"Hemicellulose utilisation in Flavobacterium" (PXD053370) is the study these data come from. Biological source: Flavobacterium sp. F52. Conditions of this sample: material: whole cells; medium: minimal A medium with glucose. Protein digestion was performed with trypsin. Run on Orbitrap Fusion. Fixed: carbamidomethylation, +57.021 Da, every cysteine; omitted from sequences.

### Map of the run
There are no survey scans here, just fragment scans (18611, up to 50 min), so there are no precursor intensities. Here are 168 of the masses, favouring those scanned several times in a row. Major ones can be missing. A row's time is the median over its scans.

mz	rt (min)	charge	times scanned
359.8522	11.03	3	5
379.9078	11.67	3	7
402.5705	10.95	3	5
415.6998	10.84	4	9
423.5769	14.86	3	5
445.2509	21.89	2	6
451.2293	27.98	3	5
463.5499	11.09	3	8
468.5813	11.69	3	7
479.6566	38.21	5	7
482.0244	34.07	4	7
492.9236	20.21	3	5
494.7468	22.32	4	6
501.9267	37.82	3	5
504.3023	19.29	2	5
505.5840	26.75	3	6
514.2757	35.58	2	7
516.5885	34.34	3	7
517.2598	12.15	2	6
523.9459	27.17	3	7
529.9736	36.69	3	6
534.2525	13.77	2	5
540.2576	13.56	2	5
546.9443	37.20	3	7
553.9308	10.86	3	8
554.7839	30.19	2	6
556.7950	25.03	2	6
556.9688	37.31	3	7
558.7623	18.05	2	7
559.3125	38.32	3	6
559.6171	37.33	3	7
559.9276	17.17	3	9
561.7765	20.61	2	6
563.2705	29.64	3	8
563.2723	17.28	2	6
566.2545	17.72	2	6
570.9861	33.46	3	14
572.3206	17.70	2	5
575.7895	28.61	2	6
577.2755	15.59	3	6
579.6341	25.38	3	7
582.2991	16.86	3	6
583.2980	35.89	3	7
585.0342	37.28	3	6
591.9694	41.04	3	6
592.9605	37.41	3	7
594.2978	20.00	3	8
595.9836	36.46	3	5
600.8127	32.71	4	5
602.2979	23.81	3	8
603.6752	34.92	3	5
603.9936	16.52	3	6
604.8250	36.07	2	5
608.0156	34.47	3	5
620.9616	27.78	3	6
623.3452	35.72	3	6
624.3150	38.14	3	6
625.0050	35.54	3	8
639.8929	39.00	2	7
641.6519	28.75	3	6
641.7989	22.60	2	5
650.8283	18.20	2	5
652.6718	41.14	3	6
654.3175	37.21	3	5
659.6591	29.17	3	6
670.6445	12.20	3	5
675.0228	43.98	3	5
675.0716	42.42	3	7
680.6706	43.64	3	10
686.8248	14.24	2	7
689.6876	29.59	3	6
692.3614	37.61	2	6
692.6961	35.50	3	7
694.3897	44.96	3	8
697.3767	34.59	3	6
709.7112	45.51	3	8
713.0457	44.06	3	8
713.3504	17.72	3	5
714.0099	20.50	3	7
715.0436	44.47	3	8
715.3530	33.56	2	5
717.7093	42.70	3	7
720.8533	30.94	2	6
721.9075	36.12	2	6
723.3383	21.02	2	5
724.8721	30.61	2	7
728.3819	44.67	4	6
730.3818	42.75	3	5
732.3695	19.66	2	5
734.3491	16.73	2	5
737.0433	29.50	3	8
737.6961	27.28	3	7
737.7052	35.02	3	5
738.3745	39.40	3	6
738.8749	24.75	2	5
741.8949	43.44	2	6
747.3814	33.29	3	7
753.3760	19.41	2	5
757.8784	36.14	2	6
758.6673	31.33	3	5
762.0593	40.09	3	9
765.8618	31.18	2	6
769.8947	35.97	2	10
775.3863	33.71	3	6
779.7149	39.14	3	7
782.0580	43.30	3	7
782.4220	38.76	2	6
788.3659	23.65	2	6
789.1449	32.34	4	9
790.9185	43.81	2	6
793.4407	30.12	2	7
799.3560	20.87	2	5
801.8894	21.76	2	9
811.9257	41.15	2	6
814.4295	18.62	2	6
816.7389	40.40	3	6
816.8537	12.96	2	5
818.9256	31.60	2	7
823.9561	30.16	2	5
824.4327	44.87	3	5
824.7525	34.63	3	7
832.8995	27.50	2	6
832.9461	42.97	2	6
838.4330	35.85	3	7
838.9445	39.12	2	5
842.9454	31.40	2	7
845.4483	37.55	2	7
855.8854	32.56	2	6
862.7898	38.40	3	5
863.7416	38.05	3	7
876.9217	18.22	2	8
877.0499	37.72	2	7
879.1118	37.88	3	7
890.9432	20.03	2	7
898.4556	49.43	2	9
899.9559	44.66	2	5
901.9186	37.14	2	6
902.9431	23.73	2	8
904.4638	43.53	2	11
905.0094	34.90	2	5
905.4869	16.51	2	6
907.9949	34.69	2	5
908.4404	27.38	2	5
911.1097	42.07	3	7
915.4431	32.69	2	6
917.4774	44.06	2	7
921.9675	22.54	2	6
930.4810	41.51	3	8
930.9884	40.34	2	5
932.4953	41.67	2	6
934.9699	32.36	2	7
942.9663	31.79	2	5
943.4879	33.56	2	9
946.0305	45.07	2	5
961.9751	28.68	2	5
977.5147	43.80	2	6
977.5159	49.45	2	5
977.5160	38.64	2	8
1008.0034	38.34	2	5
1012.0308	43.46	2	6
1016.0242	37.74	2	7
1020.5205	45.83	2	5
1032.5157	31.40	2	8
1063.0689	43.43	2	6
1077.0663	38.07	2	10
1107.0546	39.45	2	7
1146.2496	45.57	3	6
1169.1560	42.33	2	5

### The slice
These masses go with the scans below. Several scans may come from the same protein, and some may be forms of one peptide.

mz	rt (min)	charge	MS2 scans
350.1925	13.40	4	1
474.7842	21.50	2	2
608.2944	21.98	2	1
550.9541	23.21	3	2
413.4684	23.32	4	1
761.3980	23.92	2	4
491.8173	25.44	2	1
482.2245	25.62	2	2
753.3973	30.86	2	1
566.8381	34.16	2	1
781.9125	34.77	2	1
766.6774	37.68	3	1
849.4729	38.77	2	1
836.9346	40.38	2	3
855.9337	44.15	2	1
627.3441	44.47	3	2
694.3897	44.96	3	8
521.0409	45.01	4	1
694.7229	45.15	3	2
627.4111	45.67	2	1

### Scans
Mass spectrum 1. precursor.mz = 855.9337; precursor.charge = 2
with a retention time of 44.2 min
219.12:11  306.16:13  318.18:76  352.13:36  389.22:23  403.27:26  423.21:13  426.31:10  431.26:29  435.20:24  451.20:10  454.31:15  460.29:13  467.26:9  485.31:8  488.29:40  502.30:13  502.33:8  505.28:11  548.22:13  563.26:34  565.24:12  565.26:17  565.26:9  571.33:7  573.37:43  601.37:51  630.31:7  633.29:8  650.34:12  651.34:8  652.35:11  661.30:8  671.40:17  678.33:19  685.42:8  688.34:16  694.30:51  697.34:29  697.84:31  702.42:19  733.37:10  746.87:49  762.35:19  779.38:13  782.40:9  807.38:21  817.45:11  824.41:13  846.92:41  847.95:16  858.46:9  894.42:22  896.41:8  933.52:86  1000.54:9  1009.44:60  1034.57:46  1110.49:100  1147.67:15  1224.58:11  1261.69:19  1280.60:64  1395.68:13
Matched peaks:
y2: 306.16
y3: 435.20
y4: 563.26
y5: 694.30
y6: 807.38
y7: 894.42
y8: 1009.44
y9: 1110.49
y11: 1280.60
y12 2+: 697.34
y13 2+: 746.87
y14 2+: 782.40
b2: 219.12
b3: 318.18
b4: 431.26
b5: 488.29
b6: 601.37
b7: 702.42
b8: 817.45
y12-H2O 2+: 688.34
a4: 403.27
a5: 460.29
a6: 573.37
precursor-H2O 2+: 846.92
y12 2+ isotope: 697.84
Suggested sequence: FAVLGLTDSLMQEMR
Match confidence: 0.99
Protein: 3-ketoacyl-(Acyl-carrier-protein) reductase (NU08_0042, A0A444W3Y8, Flavobacterium anhuiense)

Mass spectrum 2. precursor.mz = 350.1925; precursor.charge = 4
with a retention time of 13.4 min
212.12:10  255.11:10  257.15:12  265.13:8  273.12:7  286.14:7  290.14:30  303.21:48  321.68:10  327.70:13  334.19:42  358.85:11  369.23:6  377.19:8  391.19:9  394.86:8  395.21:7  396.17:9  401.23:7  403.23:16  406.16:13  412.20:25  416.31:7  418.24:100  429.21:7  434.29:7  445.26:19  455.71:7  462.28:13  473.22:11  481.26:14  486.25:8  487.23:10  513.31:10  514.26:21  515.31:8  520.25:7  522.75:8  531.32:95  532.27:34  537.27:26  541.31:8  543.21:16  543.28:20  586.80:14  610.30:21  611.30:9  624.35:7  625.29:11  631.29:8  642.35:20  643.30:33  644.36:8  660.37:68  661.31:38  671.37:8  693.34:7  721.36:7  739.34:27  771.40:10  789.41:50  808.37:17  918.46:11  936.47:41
Matched peaks:
y2: 303.21
y3: 418.24
y4: 531.32
y5: 660.37
y6: 789.41
y6 2+: 395.21
y7: 936.47
y8 2+: 537.27
y9 2+: 586.80
b4: 462.28
y4-H2O: 513.31
y5-H2O: 642.35
y5-H2O 2+: 321.68
y6-H2O: 771.40
y7-H2O: 918.46
b4-NH3: 445.26
b6-NH3: 721.36
PVHF internal: 481.26
EIDR internal: 514.26
HFEE internal: 543.21
PVHFEE internal: 739.34
Suggested sequence: KPVHFEEIDRK
Match confidence: 0.99

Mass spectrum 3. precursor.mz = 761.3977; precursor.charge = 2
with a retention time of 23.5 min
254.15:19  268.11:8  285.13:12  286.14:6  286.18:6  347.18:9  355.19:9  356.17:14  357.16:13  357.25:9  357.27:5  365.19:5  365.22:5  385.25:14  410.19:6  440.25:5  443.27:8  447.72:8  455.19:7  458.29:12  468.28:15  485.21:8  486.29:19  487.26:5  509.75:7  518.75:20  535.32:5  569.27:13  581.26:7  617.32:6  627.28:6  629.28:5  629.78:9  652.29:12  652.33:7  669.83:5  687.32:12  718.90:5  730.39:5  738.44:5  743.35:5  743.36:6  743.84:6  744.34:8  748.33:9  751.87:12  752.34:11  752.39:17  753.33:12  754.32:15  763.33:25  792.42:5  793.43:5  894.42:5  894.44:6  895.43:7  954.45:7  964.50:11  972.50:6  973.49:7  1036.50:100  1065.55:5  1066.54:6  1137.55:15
Matched peaks:
y5: 581.26
y6: 652.29
y10: 1036.50
y10 2+: 518.75
y11: 1137.55
y11 2+: 569.27
b4: 385.25
b5: 486.29
y10-CH4SO: 972.50
y10-H2O 2+: 509.75
y13-H2O 2+: 652.33
b3-H2O: 254.15
b5-H2O: 468.28
a4: 357.25
precursor-H2O 2+: 752.39
TPS internal: 286.14
TAL internal: 286.18
Suggested sequence: VTALTPSTVATDM[Oxidation]AK
Match confidence: 0.90
Protein: 3-ketoacyl-(Acyl-carrier-protein) reductase (NU08_0042, A0A444W3Y8, Flavobacterium anhuiense)

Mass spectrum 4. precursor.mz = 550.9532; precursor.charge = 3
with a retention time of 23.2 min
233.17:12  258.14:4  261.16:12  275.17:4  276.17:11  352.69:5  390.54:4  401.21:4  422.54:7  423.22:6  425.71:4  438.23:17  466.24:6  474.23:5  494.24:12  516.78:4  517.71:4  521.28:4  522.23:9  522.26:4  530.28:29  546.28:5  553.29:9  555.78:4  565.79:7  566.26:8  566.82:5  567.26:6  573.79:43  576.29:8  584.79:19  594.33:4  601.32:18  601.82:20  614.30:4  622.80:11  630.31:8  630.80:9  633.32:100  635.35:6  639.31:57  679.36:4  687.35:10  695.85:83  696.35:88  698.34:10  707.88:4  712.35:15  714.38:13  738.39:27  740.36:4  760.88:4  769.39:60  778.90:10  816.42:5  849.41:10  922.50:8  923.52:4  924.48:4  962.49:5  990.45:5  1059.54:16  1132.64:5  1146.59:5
Matched peaks:
y2: 275.17
y3: 438.23
y5: 712.35
y6: 849.41
y7: 962.49
y8: 1059.54
y8 2+: 530.28
y9: 1146.59
y9 2+: 573.79
y10 2+: 639.31
y11 2+: 695.85
y12 2+: 769.39
b2: 261.16
y2-NH3: 258.14
y10-H2O 2+: 630.31
y10-NH3 2+: 630.80
y11-NH3 2+: 687.35
y12-NH3 2+: 760.88
a2: 233.17
y11 2+ isotope: 696.35
Suggested sequence: IFLMSPLHHHYQK
Match confidence: 0.99
Protein: Phospho-N-acetylmuramoyl-pentapeptide-transferase (mraY, A0A444W1G8, Flavobacterium anhuiense)

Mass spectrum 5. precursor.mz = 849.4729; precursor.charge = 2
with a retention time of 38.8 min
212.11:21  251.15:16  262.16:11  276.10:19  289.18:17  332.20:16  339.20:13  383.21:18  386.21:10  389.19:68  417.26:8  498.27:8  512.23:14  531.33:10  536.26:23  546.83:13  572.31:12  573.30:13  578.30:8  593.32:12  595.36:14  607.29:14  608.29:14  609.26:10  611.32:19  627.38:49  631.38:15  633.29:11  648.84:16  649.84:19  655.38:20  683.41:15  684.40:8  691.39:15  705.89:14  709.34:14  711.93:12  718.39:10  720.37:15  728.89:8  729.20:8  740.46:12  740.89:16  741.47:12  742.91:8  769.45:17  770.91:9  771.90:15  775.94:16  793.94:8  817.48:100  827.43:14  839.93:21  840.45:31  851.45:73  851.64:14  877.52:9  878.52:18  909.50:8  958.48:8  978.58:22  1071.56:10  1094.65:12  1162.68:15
Matched peaks:
y3: 289.18
y6: 627.38
y7: 740.46
y8: 877.52
y9: 978.58
y11: 1162.68
y12 2+: 655.38
y13 2+: 711.93
b2: 276.10
b3: 389.19
b4: 536.26
b5: 607.29
b6: 720.37
b8: 958.48
b9: 1071.56
b11 2+: 648.84
b13 2+: 740.89
precursor-CH4SO 2+: 817.48
IFA internal: 332.20
LPQ internal: 339.20
Suggested sequence: M[Oxidation]QIFAITHLPQIAAK
Match confidence: 0.99
Protein: DNA repair protein RecN (SAMN02927916_2515, A0ABY0LRM6, Flavobacterium anhuiense)

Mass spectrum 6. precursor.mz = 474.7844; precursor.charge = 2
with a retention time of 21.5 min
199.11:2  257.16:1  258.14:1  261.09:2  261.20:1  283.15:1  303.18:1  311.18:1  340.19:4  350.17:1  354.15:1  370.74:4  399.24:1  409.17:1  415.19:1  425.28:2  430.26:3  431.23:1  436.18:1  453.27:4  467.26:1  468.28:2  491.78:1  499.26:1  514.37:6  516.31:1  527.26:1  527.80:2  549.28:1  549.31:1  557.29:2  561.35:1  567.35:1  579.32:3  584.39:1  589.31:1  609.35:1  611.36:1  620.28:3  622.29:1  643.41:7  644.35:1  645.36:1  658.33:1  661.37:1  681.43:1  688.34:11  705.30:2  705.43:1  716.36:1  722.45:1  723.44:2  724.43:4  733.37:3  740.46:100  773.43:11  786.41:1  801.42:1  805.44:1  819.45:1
Matched peaks:
y4: 514.37
y5: 643.41
y6: 740.46
y6 2+: 370.74
b6: 661.37
y6-H2O: 722.45
y6-NH3: 723.44
y7-H2O 2+: 430.26
PEI internal: 340.19
PEIL internal: 453.27
Suggested sequence: AHPEILIR
Match confidence: 0.98
Protein: Cytochrome c oxidase subunit 3 (ctaE_1, A0A1G5KP50, Flavobacterium anhuiense)

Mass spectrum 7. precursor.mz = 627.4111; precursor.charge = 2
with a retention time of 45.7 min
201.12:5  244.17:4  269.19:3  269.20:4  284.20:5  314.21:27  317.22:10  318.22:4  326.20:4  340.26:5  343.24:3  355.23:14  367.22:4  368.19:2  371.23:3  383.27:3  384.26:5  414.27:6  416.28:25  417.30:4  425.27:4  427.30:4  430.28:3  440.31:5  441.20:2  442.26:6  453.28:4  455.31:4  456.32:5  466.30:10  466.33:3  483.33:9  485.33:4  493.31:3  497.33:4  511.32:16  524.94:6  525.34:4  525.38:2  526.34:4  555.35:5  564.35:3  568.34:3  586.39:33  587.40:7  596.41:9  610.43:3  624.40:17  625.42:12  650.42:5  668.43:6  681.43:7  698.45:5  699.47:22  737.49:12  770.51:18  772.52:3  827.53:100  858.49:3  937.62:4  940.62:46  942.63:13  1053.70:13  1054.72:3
Matched peaks:
y3: 317.22
y4: 416.28
y6: 586.39
y7: 699.47
y8: 770.51
y9: 827.53
y9 2+: 414.27
y10: 940.62
y11: 1053.70
b2: 201.12
b3: 314.21
b6: 555.35
b7: 668.43
b5-H2O: 466.30
b7-H2O: 650.42
ILG internal: 284.20
IIL internal: 340.26
ILGA internal: 355.23
Suggested sequence: SIILGAIGLVLGK
Match confidence: 0.99
Protein: DNA repair protein RecN (SAMN02927916_2515, A0ABY0LRM6, Flavobacterium anhuiense)

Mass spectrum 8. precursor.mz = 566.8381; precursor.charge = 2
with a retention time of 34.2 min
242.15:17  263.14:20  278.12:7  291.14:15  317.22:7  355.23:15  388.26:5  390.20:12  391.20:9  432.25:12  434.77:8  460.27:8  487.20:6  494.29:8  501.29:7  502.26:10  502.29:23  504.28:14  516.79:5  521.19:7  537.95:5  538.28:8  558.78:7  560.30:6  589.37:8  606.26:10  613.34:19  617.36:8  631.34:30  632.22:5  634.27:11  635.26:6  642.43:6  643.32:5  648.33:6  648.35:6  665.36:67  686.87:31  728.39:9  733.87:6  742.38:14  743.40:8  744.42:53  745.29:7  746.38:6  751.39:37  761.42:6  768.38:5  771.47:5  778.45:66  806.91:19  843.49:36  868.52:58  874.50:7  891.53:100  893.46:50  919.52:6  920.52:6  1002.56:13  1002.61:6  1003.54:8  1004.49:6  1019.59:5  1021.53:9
Matched peaks:
y3: 388.26
y4: 502.29
y5: 665.36
y6: 778.45
y7: 891.53
y8: 1019.59
b2: 242.15
b3: 355.23
y5-NH3: 648.33
y6-NH3: 761.42
y7-NH3: 874.50
y8-NH3: 1002.56
b6-NH3: 728.39
IYN internal: 391.20
LIYN internal: 504.28
Suggested sequence: LQLIYNLQK
Match confidence: 0.99
Protein: DNA repair protein RecN (SAMN02927916_2515, A0ABY0LRM6, Flavobacterium anhuiense)

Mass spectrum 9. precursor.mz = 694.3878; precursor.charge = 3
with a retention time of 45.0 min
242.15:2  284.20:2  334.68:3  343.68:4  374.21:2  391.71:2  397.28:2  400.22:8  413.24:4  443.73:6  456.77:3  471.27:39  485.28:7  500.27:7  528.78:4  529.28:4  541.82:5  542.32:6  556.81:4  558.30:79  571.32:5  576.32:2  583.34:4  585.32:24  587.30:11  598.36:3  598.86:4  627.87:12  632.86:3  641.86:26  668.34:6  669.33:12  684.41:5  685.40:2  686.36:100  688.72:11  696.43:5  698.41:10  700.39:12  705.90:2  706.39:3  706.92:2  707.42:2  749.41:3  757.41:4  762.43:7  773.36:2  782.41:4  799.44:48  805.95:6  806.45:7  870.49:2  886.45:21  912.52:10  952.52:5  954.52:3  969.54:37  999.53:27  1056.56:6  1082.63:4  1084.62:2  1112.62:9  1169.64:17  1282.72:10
Matched peaks:
y3: 374.21
y4: 471.27
y5: 558.30
y6: 686.36
y6 2+: 343.68
y7: 799.44
y7 2+: 400.22
y8: 912.52
y8 2+: 456.77
y9: 969.54
y9 2+: 485.28
y10: 1082.63
y10 2+: 541.82
y11 2+: 598.36
b5: 587.30
b6: 700.39
b7: 757.41
b8: 886.45
b8 2+: 443.73
b9: 999.53
b9 2+: 500.27
b10: 1112.62
b10 2+: 556.81
b11: 1169.64
b11 2+: 585.32
b12: 1282.72
b12 2+: 641.86
b13 2+: 698.41
b14 2+: 762.43
b15 2+: 805.95
y6-H2O: 668.34
y6-NH3: 669.33
y6-H2O 2+: 334.68
y7-NH3: 782.41
y7-NH3 2+: 391.71
y9-NH3: 952.52
b11-H2O 2+: 576.32
b12-H2O 2+: 632.86
a10: 1084.62
precursor-NH3 3+: 688.72
LQ internal: 242.15
LIG internal: 284.20
IIGL internal: 397.28
ELIG internal: 413.24
y10 2+ isotope: 542.32
y11 2+ isotope: 598.86
b15 2+ isotope: 806.45
Suggested sequence: SKEELIGEIIGLLQSPAQR
Match confidence: 0.99
Protein: Large ribosomal subunit protein uL10 (rplJ, A0A1G5K907, Flavobacterium anhuiense)

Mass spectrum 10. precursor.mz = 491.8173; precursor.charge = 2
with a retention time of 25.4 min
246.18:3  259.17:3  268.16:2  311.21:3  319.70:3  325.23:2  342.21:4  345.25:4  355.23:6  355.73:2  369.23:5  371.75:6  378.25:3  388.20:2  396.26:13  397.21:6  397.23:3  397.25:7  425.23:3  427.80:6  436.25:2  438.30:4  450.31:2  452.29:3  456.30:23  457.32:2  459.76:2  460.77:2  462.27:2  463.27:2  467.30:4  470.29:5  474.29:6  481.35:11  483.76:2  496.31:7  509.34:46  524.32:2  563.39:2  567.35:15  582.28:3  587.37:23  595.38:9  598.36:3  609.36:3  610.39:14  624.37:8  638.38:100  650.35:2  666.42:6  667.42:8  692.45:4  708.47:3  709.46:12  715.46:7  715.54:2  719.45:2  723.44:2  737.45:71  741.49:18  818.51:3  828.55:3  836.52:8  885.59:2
Matched peaks:
y2: 246.18
y3: 345.25
y4: 474.29
y5: 587.37
y6: 715.46
y7: 828.55
b3: 268.16
b4: 396.26
b5: 509.34
b6: 638.38
b6 2+: 319.70
b7: 737.45
b7 2+: 369.23
b8: 836.52
b4-H2O: 378.25
b7-H2O: 719.45
b8-H2O: 818.51
a5: 481.35
a6: 610.39
a7: 709.46
Suggested sequence: [Delta:H(2)C(2)]-AGIKLEVVK
Match confidence: 0.55
Protein: Large ribosomal subunit protein uL10 (rplJ, A0A1G5K907, Flavobacterium anhuiense), if the peptide is right

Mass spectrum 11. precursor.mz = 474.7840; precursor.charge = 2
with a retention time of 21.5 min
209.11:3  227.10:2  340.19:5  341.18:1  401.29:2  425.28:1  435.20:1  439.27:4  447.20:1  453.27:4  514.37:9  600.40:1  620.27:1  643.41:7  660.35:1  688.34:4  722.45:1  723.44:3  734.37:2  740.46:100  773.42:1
Same precursor as scan 6 and at about the same time. Shared peaks include scan 6's y4, y5 and y6.
Matched peaks:
y3: 401.29
y4: 514.37
y5: 643.41
y6: 740.46
y7 2+: 439.27
b4: 435.20
y6-H2O: 722.45
y6-NH3: 723.44
PE internal: 227.10
PEI internal: 340.19
PEIL internal: 453.27
Suggested sequence: AHPEILIR
Match confidence: 0.99
Protein: Cytochrome c oxidase subunit 3 (ctaE_1, A0A1G5KP50, Flavobacterium anhuiense)

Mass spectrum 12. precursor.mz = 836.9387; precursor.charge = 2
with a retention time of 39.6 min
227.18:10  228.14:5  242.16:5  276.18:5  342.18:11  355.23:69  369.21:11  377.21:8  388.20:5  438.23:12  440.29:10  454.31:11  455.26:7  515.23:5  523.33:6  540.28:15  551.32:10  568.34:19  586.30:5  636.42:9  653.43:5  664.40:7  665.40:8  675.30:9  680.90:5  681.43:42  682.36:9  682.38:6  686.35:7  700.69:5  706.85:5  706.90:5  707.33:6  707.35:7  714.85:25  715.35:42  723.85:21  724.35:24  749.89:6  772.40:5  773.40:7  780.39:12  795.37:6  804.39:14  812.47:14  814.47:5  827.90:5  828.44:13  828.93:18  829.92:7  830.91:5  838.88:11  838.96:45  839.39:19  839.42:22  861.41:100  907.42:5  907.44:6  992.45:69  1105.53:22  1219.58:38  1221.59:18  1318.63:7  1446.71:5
Matched peaks:
y3: 377.21
y4: 540.28
y6: 804.39
y7: 861.41
y8: 992.45
y9: 1105.53
y10: 1219.58
y11: 1318.63
y12: 1446.71
y12 2+: 723.85
y13 2+: 780.39
b2: 227.18
b3: 355.23
b4: 454.31
b5: 568.34
b6: 681.43
b7: 812.47
y12-H2O 2+: 714.85
y12-NH3 2+: 715.35
b5-NH3: 551.32
b6-NH3: 664.40
a6: 653.43
precursor-NH3 2+: 828.44
QVN internal: 342.18
IQVN internal: 455.26
y12 2+ isotope: 724.35
Suggested sequence: IIQVNLMGTYYTTR
Match confidence: 0.99
Protein: 3-ketoacyl-(Acyl-carrier-protein) reductase (NU08_0042, A0A444W3Y8, Flavobacterium anhuiense)

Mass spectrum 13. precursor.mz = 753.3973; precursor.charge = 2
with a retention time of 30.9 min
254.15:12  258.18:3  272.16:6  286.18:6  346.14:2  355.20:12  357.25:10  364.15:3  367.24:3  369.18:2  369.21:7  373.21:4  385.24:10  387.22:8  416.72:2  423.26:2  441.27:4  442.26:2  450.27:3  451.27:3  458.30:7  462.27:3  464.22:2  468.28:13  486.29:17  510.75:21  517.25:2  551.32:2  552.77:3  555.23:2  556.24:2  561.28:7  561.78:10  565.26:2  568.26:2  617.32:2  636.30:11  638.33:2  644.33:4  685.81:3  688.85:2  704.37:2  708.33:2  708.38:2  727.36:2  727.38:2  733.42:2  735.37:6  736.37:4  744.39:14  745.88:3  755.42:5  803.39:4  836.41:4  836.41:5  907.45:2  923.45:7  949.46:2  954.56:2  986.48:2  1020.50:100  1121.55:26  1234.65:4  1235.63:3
Relative to scan 3, this peptide measures about 16.00 Da lighter. Shared peaks include that scan's b4 and b5. Moved by the same mass, divided by the ion's charge: that scan's y5 to 565.26, y6 to 636.30, y10 to 1020.50, y10 2+ to 510.75, y11 to 1121.55.
Matched peaks:
y4: 464.22
y5: 565.26
y6: 636.30
y7: 735.37
y8: 836.41
y9: 923.45
y10: 1020.50
y10 2+: 510.75
y11: 1121.55
y11 2+: 561.28
y12: 1234.65
b3: 272.16
b4: 385.24
b5: 486.29
y11-NH3 2+: 552.77
y13-H2O 2+: 644.33
b3-H2O: 254.15
b4-H2O: 367.24
b5-H2O: 468.28
a4: 357.25
a5: 458.30
precursor-H2O 2+: 744.39
TAL internal: 286.18
TVAT internal: 373.21
TALT internal: 387.22
Suggested sequence: VTALTPSTVATDMAK
Match confidence: 0.99
Protein: 3-ketoacyl-(Acyl-carrier-protein) reductase (NU08_0042, A0A444W3Y8, Flavobacterium anhuiense)

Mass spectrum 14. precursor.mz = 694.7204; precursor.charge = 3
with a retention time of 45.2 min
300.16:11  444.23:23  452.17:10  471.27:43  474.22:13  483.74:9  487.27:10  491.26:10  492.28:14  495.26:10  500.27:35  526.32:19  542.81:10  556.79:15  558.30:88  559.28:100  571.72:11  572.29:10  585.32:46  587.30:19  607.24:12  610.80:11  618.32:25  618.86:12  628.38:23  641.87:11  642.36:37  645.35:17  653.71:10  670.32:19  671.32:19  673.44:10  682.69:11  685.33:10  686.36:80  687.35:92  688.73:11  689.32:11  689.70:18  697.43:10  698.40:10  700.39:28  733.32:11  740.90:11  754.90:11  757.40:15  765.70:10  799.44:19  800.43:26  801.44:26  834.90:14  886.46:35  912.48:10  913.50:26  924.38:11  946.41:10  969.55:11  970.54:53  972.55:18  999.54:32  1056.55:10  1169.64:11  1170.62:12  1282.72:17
Relative to scan 9, the neutral mass is about 1.00 Da heavier. Shared peaks include that scan's b9 2+, b11, b11 2+, b12, b12 2+, b13 2+, y4 and y5. Moved by the same mass: that scan's y6 to 687.35, y7 to 800.43, y8 to 913.50, y9 to 970.54.
Matched peaks:
y4: 471.27
y5: 558.30
y6: 687.35
y7: 800.43
y8: 913.50
y9: 970.54
b4: 474.22
b5: 587.30
b6: 700.39
b7: 757.40
b8: 886.46
b9: 999.54
b9 2+: 500.27
b11: 1169.64
b11 2+: 585.32
b12: 1282.72
b12 2+: 641.87
b13 2+: 698.40
y6-NH3: 670.32
b9-H2O 2+: 491.26
precursor-H2O 3+: 688.73
IGE internal: 300.16
y7 isotope: 801.44
Suggested sequence: SKEELIGEIIGLLQ[Deamidated]SPAQR
Match confidence: 0.90
Protein: Large ribosomal subunit protein uL10 (rplJ, A0A1G5K907, Flavobacterium anhuiense)

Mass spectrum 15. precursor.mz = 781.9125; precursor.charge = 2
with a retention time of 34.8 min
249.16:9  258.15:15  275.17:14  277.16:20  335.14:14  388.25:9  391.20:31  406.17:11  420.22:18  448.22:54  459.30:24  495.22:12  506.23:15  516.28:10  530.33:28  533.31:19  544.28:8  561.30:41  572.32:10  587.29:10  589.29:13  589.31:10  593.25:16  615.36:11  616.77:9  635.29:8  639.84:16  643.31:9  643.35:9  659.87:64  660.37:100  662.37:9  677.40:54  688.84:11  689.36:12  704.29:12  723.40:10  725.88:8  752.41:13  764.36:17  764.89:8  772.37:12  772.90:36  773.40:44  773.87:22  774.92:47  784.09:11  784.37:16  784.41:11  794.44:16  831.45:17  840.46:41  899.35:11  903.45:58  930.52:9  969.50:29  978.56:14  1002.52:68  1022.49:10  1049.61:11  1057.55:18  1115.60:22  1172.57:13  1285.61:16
Matched peaks:
y10: 1115.60
y11 2+: 639.84
b4: 448.22
b5: 561.30
b6: 660.37
b8: 903.45
b9: 1002.52
b5-NH3: 544.28
b6-NH3: 643.35
b7-NH3: 772.37
a4: 420.22
a5: 533.31
precursor-H2O 2+: 772.90
precursor-NH3 2+: 773.40
GNY internal: 335.14
NYL internal: 391.20
Suggested sequence: IGNYLVENVSEVAR
Match confidence: 0.90
Protein: Arginine--tRNA ligase (argS, A0AAC9D229, Flavobacterium anhuiense)

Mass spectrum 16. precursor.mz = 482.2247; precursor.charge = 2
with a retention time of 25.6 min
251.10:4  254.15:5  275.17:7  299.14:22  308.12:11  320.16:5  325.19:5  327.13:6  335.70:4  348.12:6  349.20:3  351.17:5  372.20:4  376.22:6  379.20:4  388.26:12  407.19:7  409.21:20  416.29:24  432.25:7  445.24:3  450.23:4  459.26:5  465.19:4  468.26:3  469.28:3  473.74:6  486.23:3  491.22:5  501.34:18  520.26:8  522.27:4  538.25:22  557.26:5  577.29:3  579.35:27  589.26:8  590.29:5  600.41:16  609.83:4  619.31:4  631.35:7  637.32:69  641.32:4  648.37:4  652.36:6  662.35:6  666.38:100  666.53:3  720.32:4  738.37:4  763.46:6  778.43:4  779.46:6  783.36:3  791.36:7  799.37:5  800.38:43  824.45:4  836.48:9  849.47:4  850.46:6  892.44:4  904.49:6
Matched peaks:
y3: 409.21
y4: 538.25
y5: 637.32
y6: 800.38
b2: 327.13
y5-H2O: 619.31
a2: 299.14
Suggested sequence: YYVEFDK
Match confidence: 0.95
Protein: Arginine--tRNA ligase (argS, A0AAC9D229, Flavobacterium anhuiense)

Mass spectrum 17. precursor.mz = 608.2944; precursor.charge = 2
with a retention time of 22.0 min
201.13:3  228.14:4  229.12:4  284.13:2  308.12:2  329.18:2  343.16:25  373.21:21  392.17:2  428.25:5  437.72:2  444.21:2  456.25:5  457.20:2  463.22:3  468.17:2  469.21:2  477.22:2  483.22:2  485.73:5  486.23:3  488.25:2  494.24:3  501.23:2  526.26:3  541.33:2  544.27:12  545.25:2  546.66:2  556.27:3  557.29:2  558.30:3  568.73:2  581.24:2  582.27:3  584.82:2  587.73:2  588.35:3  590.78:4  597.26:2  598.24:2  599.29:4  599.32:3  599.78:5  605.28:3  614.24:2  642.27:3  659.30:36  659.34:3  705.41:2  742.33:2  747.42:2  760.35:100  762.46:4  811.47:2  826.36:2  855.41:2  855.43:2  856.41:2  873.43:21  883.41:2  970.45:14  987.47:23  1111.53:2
Matched peaks:
y3: 373.21
y5: 544.27
y6: 659.30
y7: 760.35
y8: 873.43
y9: 987.47
y9 2+: 494.24
b2: 229.12
b3: 343.16
b4: 456.25
b5: 557.29
y5-H2O: 526.26
y6-NH3: 642.27
y7-H2O: 742.33
y8-H2O: 855.41
y9-NH3: 970.45
y9-NH3 2+: 485.73
b8-NH3: 826.36
precursor-H2O 2+: 599.29
precursor-NH3 2+: 599.78
NLT internal: 329.18
NLTD internal: 444.21
y8-H2O isotope: 856.41
Suggested sequence: DLNLTDGNPEK
Match confidence: 0.99
Protein: 3-ketoacyl-(Acyl-carrier-protein) reductase (NU08_0042, A0A444W3Y8, Flavobacterium anhuiense)

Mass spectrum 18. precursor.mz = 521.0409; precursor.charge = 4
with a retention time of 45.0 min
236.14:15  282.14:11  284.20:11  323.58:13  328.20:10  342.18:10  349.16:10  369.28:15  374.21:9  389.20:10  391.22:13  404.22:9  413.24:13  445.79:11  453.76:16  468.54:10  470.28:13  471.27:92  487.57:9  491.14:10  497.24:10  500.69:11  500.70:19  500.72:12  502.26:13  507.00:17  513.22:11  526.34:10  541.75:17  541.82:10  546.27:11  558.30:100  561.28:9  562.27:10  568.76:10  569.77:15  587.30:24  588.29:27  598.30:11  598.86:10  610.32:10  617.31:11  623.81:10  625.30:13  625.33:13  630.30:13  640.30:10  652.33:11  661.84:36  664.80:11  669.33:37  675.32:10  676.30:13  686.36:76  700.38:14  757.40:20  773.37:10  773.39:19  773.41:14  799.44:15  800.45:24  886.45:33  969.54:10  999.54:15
Same neutral mass as scan 9, in a different charge state and at about the same time. Shared peaks include that scan's b9, y3, y4, y5, y6, y7, y9 and y10 2+.
Matched peaks:
y3: 374.21
y4: 471.27
y4 2+: 236.14
y5: 558.30
y6: 686.36
y7: 799.44
y9: 969.54
y10 2+: 541.82
b5: 587.30
b6: 700.38
b7: 757.40
b8: 886.45
b9: 999.54
y6-NH3: 669.33
y7-H2O 2+: 391.22
LIG internal: 284.20
ELIG internal: 413.24
Suggested sequence: SKEELIGEIIGLLQSPAQR
Match confidence: 0.90
Protein: Large ribosomal subunit protein uL10 (rplJ, A0A1G5K907, Flavobacterium anhuiense)

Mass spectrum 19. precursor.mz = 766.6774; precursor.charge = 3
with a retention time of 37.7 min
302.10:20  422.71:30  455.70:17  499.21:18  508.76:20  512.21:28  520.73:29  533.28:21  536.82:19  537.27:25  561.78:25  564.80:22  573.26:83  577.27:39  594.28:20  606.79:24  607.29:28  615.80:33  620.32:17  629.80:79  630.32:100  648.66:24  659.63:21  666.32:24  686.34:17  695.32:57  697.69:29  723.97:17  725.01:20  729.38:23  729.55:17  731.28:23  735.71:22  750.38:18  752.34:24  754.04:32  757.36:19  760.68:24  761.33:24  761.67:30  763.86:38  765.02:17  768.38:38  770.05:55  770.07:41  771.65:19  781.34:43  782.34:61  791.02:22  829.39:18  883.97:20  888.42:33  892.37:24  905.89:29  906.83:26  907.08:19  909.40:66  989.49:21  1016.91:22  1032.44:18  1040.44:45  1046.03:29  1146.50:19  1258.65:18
Matched peaks:
y6: 666.32
y7: 781.34
y8: 909.40
y9: 1040.44
y9 2+: 520.73
y10 2+: 577.27
b6: 630.32
b7: 729.38
b8 2+: 422.71
b11 2+: 573.26
b12 2+: 629.80
b13 2+: 695.32
y8-NH3: 892.37
y9-NH3 2+: 512.21
b19-NH3 2+: 1032.44
precursor-H2O 3+: 760.68
DAD internal: 302.10
Suggested sequence: SREGTVVDADDLMQDMTDTAK
Match confidence: 0.90
Protein: Arginine--tRNA ligase (argS, A0AAC9D229, Flavobacterium anhuiense)

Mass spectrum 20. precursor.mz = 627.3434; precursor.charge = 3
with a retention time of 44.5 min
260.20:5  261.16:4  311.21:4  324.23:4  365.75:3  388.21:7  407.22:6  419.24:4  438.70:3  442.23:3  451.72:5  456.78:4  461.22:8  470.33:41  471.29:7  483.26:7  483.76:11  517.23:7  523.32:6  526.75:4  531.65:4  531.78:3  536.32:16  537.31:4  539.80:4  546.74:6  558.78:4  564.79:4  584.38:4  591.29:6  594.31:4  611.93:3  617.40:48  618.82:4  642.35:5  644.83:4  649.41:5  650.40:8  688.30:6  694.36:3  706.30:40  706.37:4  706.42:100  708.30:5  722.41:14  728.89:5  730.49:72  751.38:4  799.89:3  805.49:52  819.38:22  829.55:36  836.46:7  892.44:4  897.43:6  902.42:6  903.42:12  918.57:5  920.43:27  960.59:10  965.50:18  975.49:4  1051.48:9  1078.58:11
Matched peaks:
y2: 260.20
y4: 470.33
y5: 617.40
y6: 730.49
y6 2+: 365.75
y7: 829.55
y8: 960.59
b6: 706.30
b7: 819.38
b8: 920.43
b9: 1051.48
b4-NH3: 517.23
b6-H2O: 688.30
b8-H2O: 902.42
b8-NH3: 903.42
b8-H2O 2+: 451.72
a8: 892.44
IF internal: 261.16
PLL internal: 324.23
IFPL internal: 471.29
Suggested sequence: KEFEGDITMVIFPLLK
Match confidence: 0.99
Protein: Arginine--tRNA ligase (argS, A0AAC9D229, Flavobacterium anhuiense)

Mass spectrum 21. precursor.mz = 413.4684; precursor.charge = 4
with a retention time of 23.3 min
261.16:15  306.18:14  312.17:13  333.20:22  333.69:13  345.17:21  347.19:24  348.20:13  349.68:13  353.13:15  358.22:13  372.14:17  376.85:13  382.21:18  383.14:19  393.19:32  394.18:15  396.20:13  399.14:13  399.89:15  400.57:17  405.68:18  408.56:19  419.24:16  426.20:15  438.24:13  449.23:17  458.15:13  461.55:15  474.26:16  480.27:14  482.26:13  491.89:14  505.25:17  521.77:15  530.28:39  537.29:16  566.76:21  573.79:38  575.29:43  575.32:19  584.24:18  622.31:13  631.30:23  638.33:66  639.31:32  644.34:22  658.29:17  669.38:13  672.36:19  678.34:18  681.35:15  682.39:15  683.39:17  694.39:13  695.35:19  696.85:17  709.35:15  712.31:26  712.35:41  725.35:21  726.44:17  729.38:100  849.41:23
Same neutral mass as scan 4, at another charge and at about the same time. Recurring here: that scan's b2, y3, y5, y6, y8 2+, y9 2+ and y10 2+.
Matched peaks:
y3: 438.24
y4: 575.29
y5: 712.35
y6: 849.41
y8 2+: 530.28
y9 2+: 573.79
y10 2+: 639.31
b2: 261.16
y8-NH3 2+: 521.77
Suggested sequence: IFLMSPLHHHYQK
Match confidence: 0.99
Protein: Phospho-N-acetylmuramoyl-pentapeptide-transferase (mraY, A0A444W1G8, Flavobacterium anhuiense)

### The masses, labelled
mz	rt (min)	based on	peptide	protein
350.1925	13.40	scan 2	KPVHFEEIDRK	-
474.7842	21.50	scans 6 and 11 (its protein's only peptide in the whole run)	AHPEILIR	Cytochrome c oxidase subunit 3 (A0A1G5KP50) (rests on one peptide)
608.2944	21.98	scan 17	DLNLTDGNPEK	3-ketoacyl-(Acyl-carrier-protein) reductase (A0A444W3Y8)
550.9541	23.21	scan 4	IFLMSPLHHHYQK	mraY
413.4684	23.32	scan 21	IFLMSPLHHHYQK	mraY
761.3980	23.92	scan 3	VTALTPSTVATDM[Oxidation]AK	3-ketoacyl-(Acyl-carrier-protein) reductase (A0A444W3Y8)
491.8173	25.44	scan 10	[Delta:H(2)C(2)]-AGIKLEVVK (uncertain)	rplJ, if the peptide is right
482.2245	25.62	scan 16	YYVEFDK	argS
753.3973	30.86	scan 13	VTALTPSTVATDMAK	3-ketoacyl-(Acyl-carrier-protein) reductase (A0A444W3Y8)
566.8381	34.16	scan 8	LQLIYNLQK	DNA repair protein RecN (A0ABY0LRM6)
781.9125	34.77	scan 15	IGNYLVENVSEVAR	argS
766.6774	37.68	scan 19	SREGTVVDADDLMQDMTDTAK	argS
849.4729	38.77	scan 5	M[Oxidation]QIFAITHLPQIAAK	DNA repair protein RecN (A0ABY0LRM6)
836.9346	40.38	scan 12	IIQVNLMGTYYTTR	3-ketoacyl-(Acyl-carrier-protein) reductase (A0A444W3Y8)
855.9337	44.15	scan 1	FAVLGLTDSLMQEMR	3-ketoacyl-(Acyl-carrier-protein) reductase (A0A444W3Y8)
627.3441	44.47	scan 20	KEFEGDITMVIFPLLK	argS
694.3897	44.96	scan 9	SKEELIGEIIGLLQSPAQR	rplJ
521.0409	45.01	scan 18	SKEELIGEIIGLLQSPAQR	rplJ
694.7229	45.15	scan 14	SKEELIGEIIGLLQ[Deamidated]SPAQR	rplJ
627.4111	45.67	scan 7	SIILGAIGLVLGK	DNA repair protein RecN (A0ABY0LRM6)

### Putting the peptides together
- Scans 1, 3, 12, 13 and 17: 4 peptides of 3-ketoacyl-(Acyl-carrier-protein) reductase (NU08_0042, A0A444W3Y8, Flavobacterium anhuiense). These scans cover residues 110-123, 160-174 and 180-205 of its 238 residues.
- Scans 5, 7 and 8: 3 peptides of DNA repair protein RecN (SAMN02927916_2515, A0ABY0LRM6, Flavobacterium anhuiense). These scans cover residues 36-48, 303-311 and 482-496 of its 550 residues.
- Scans 15, 16, 19 and 20: 4 peptides of Arginine--tRNA ligase (argS, A0AAC9D229, Flavobacterium anhuiense). These scans cover residues 33-48, 61-74, 197-203 and 397-417 of its 592 residues.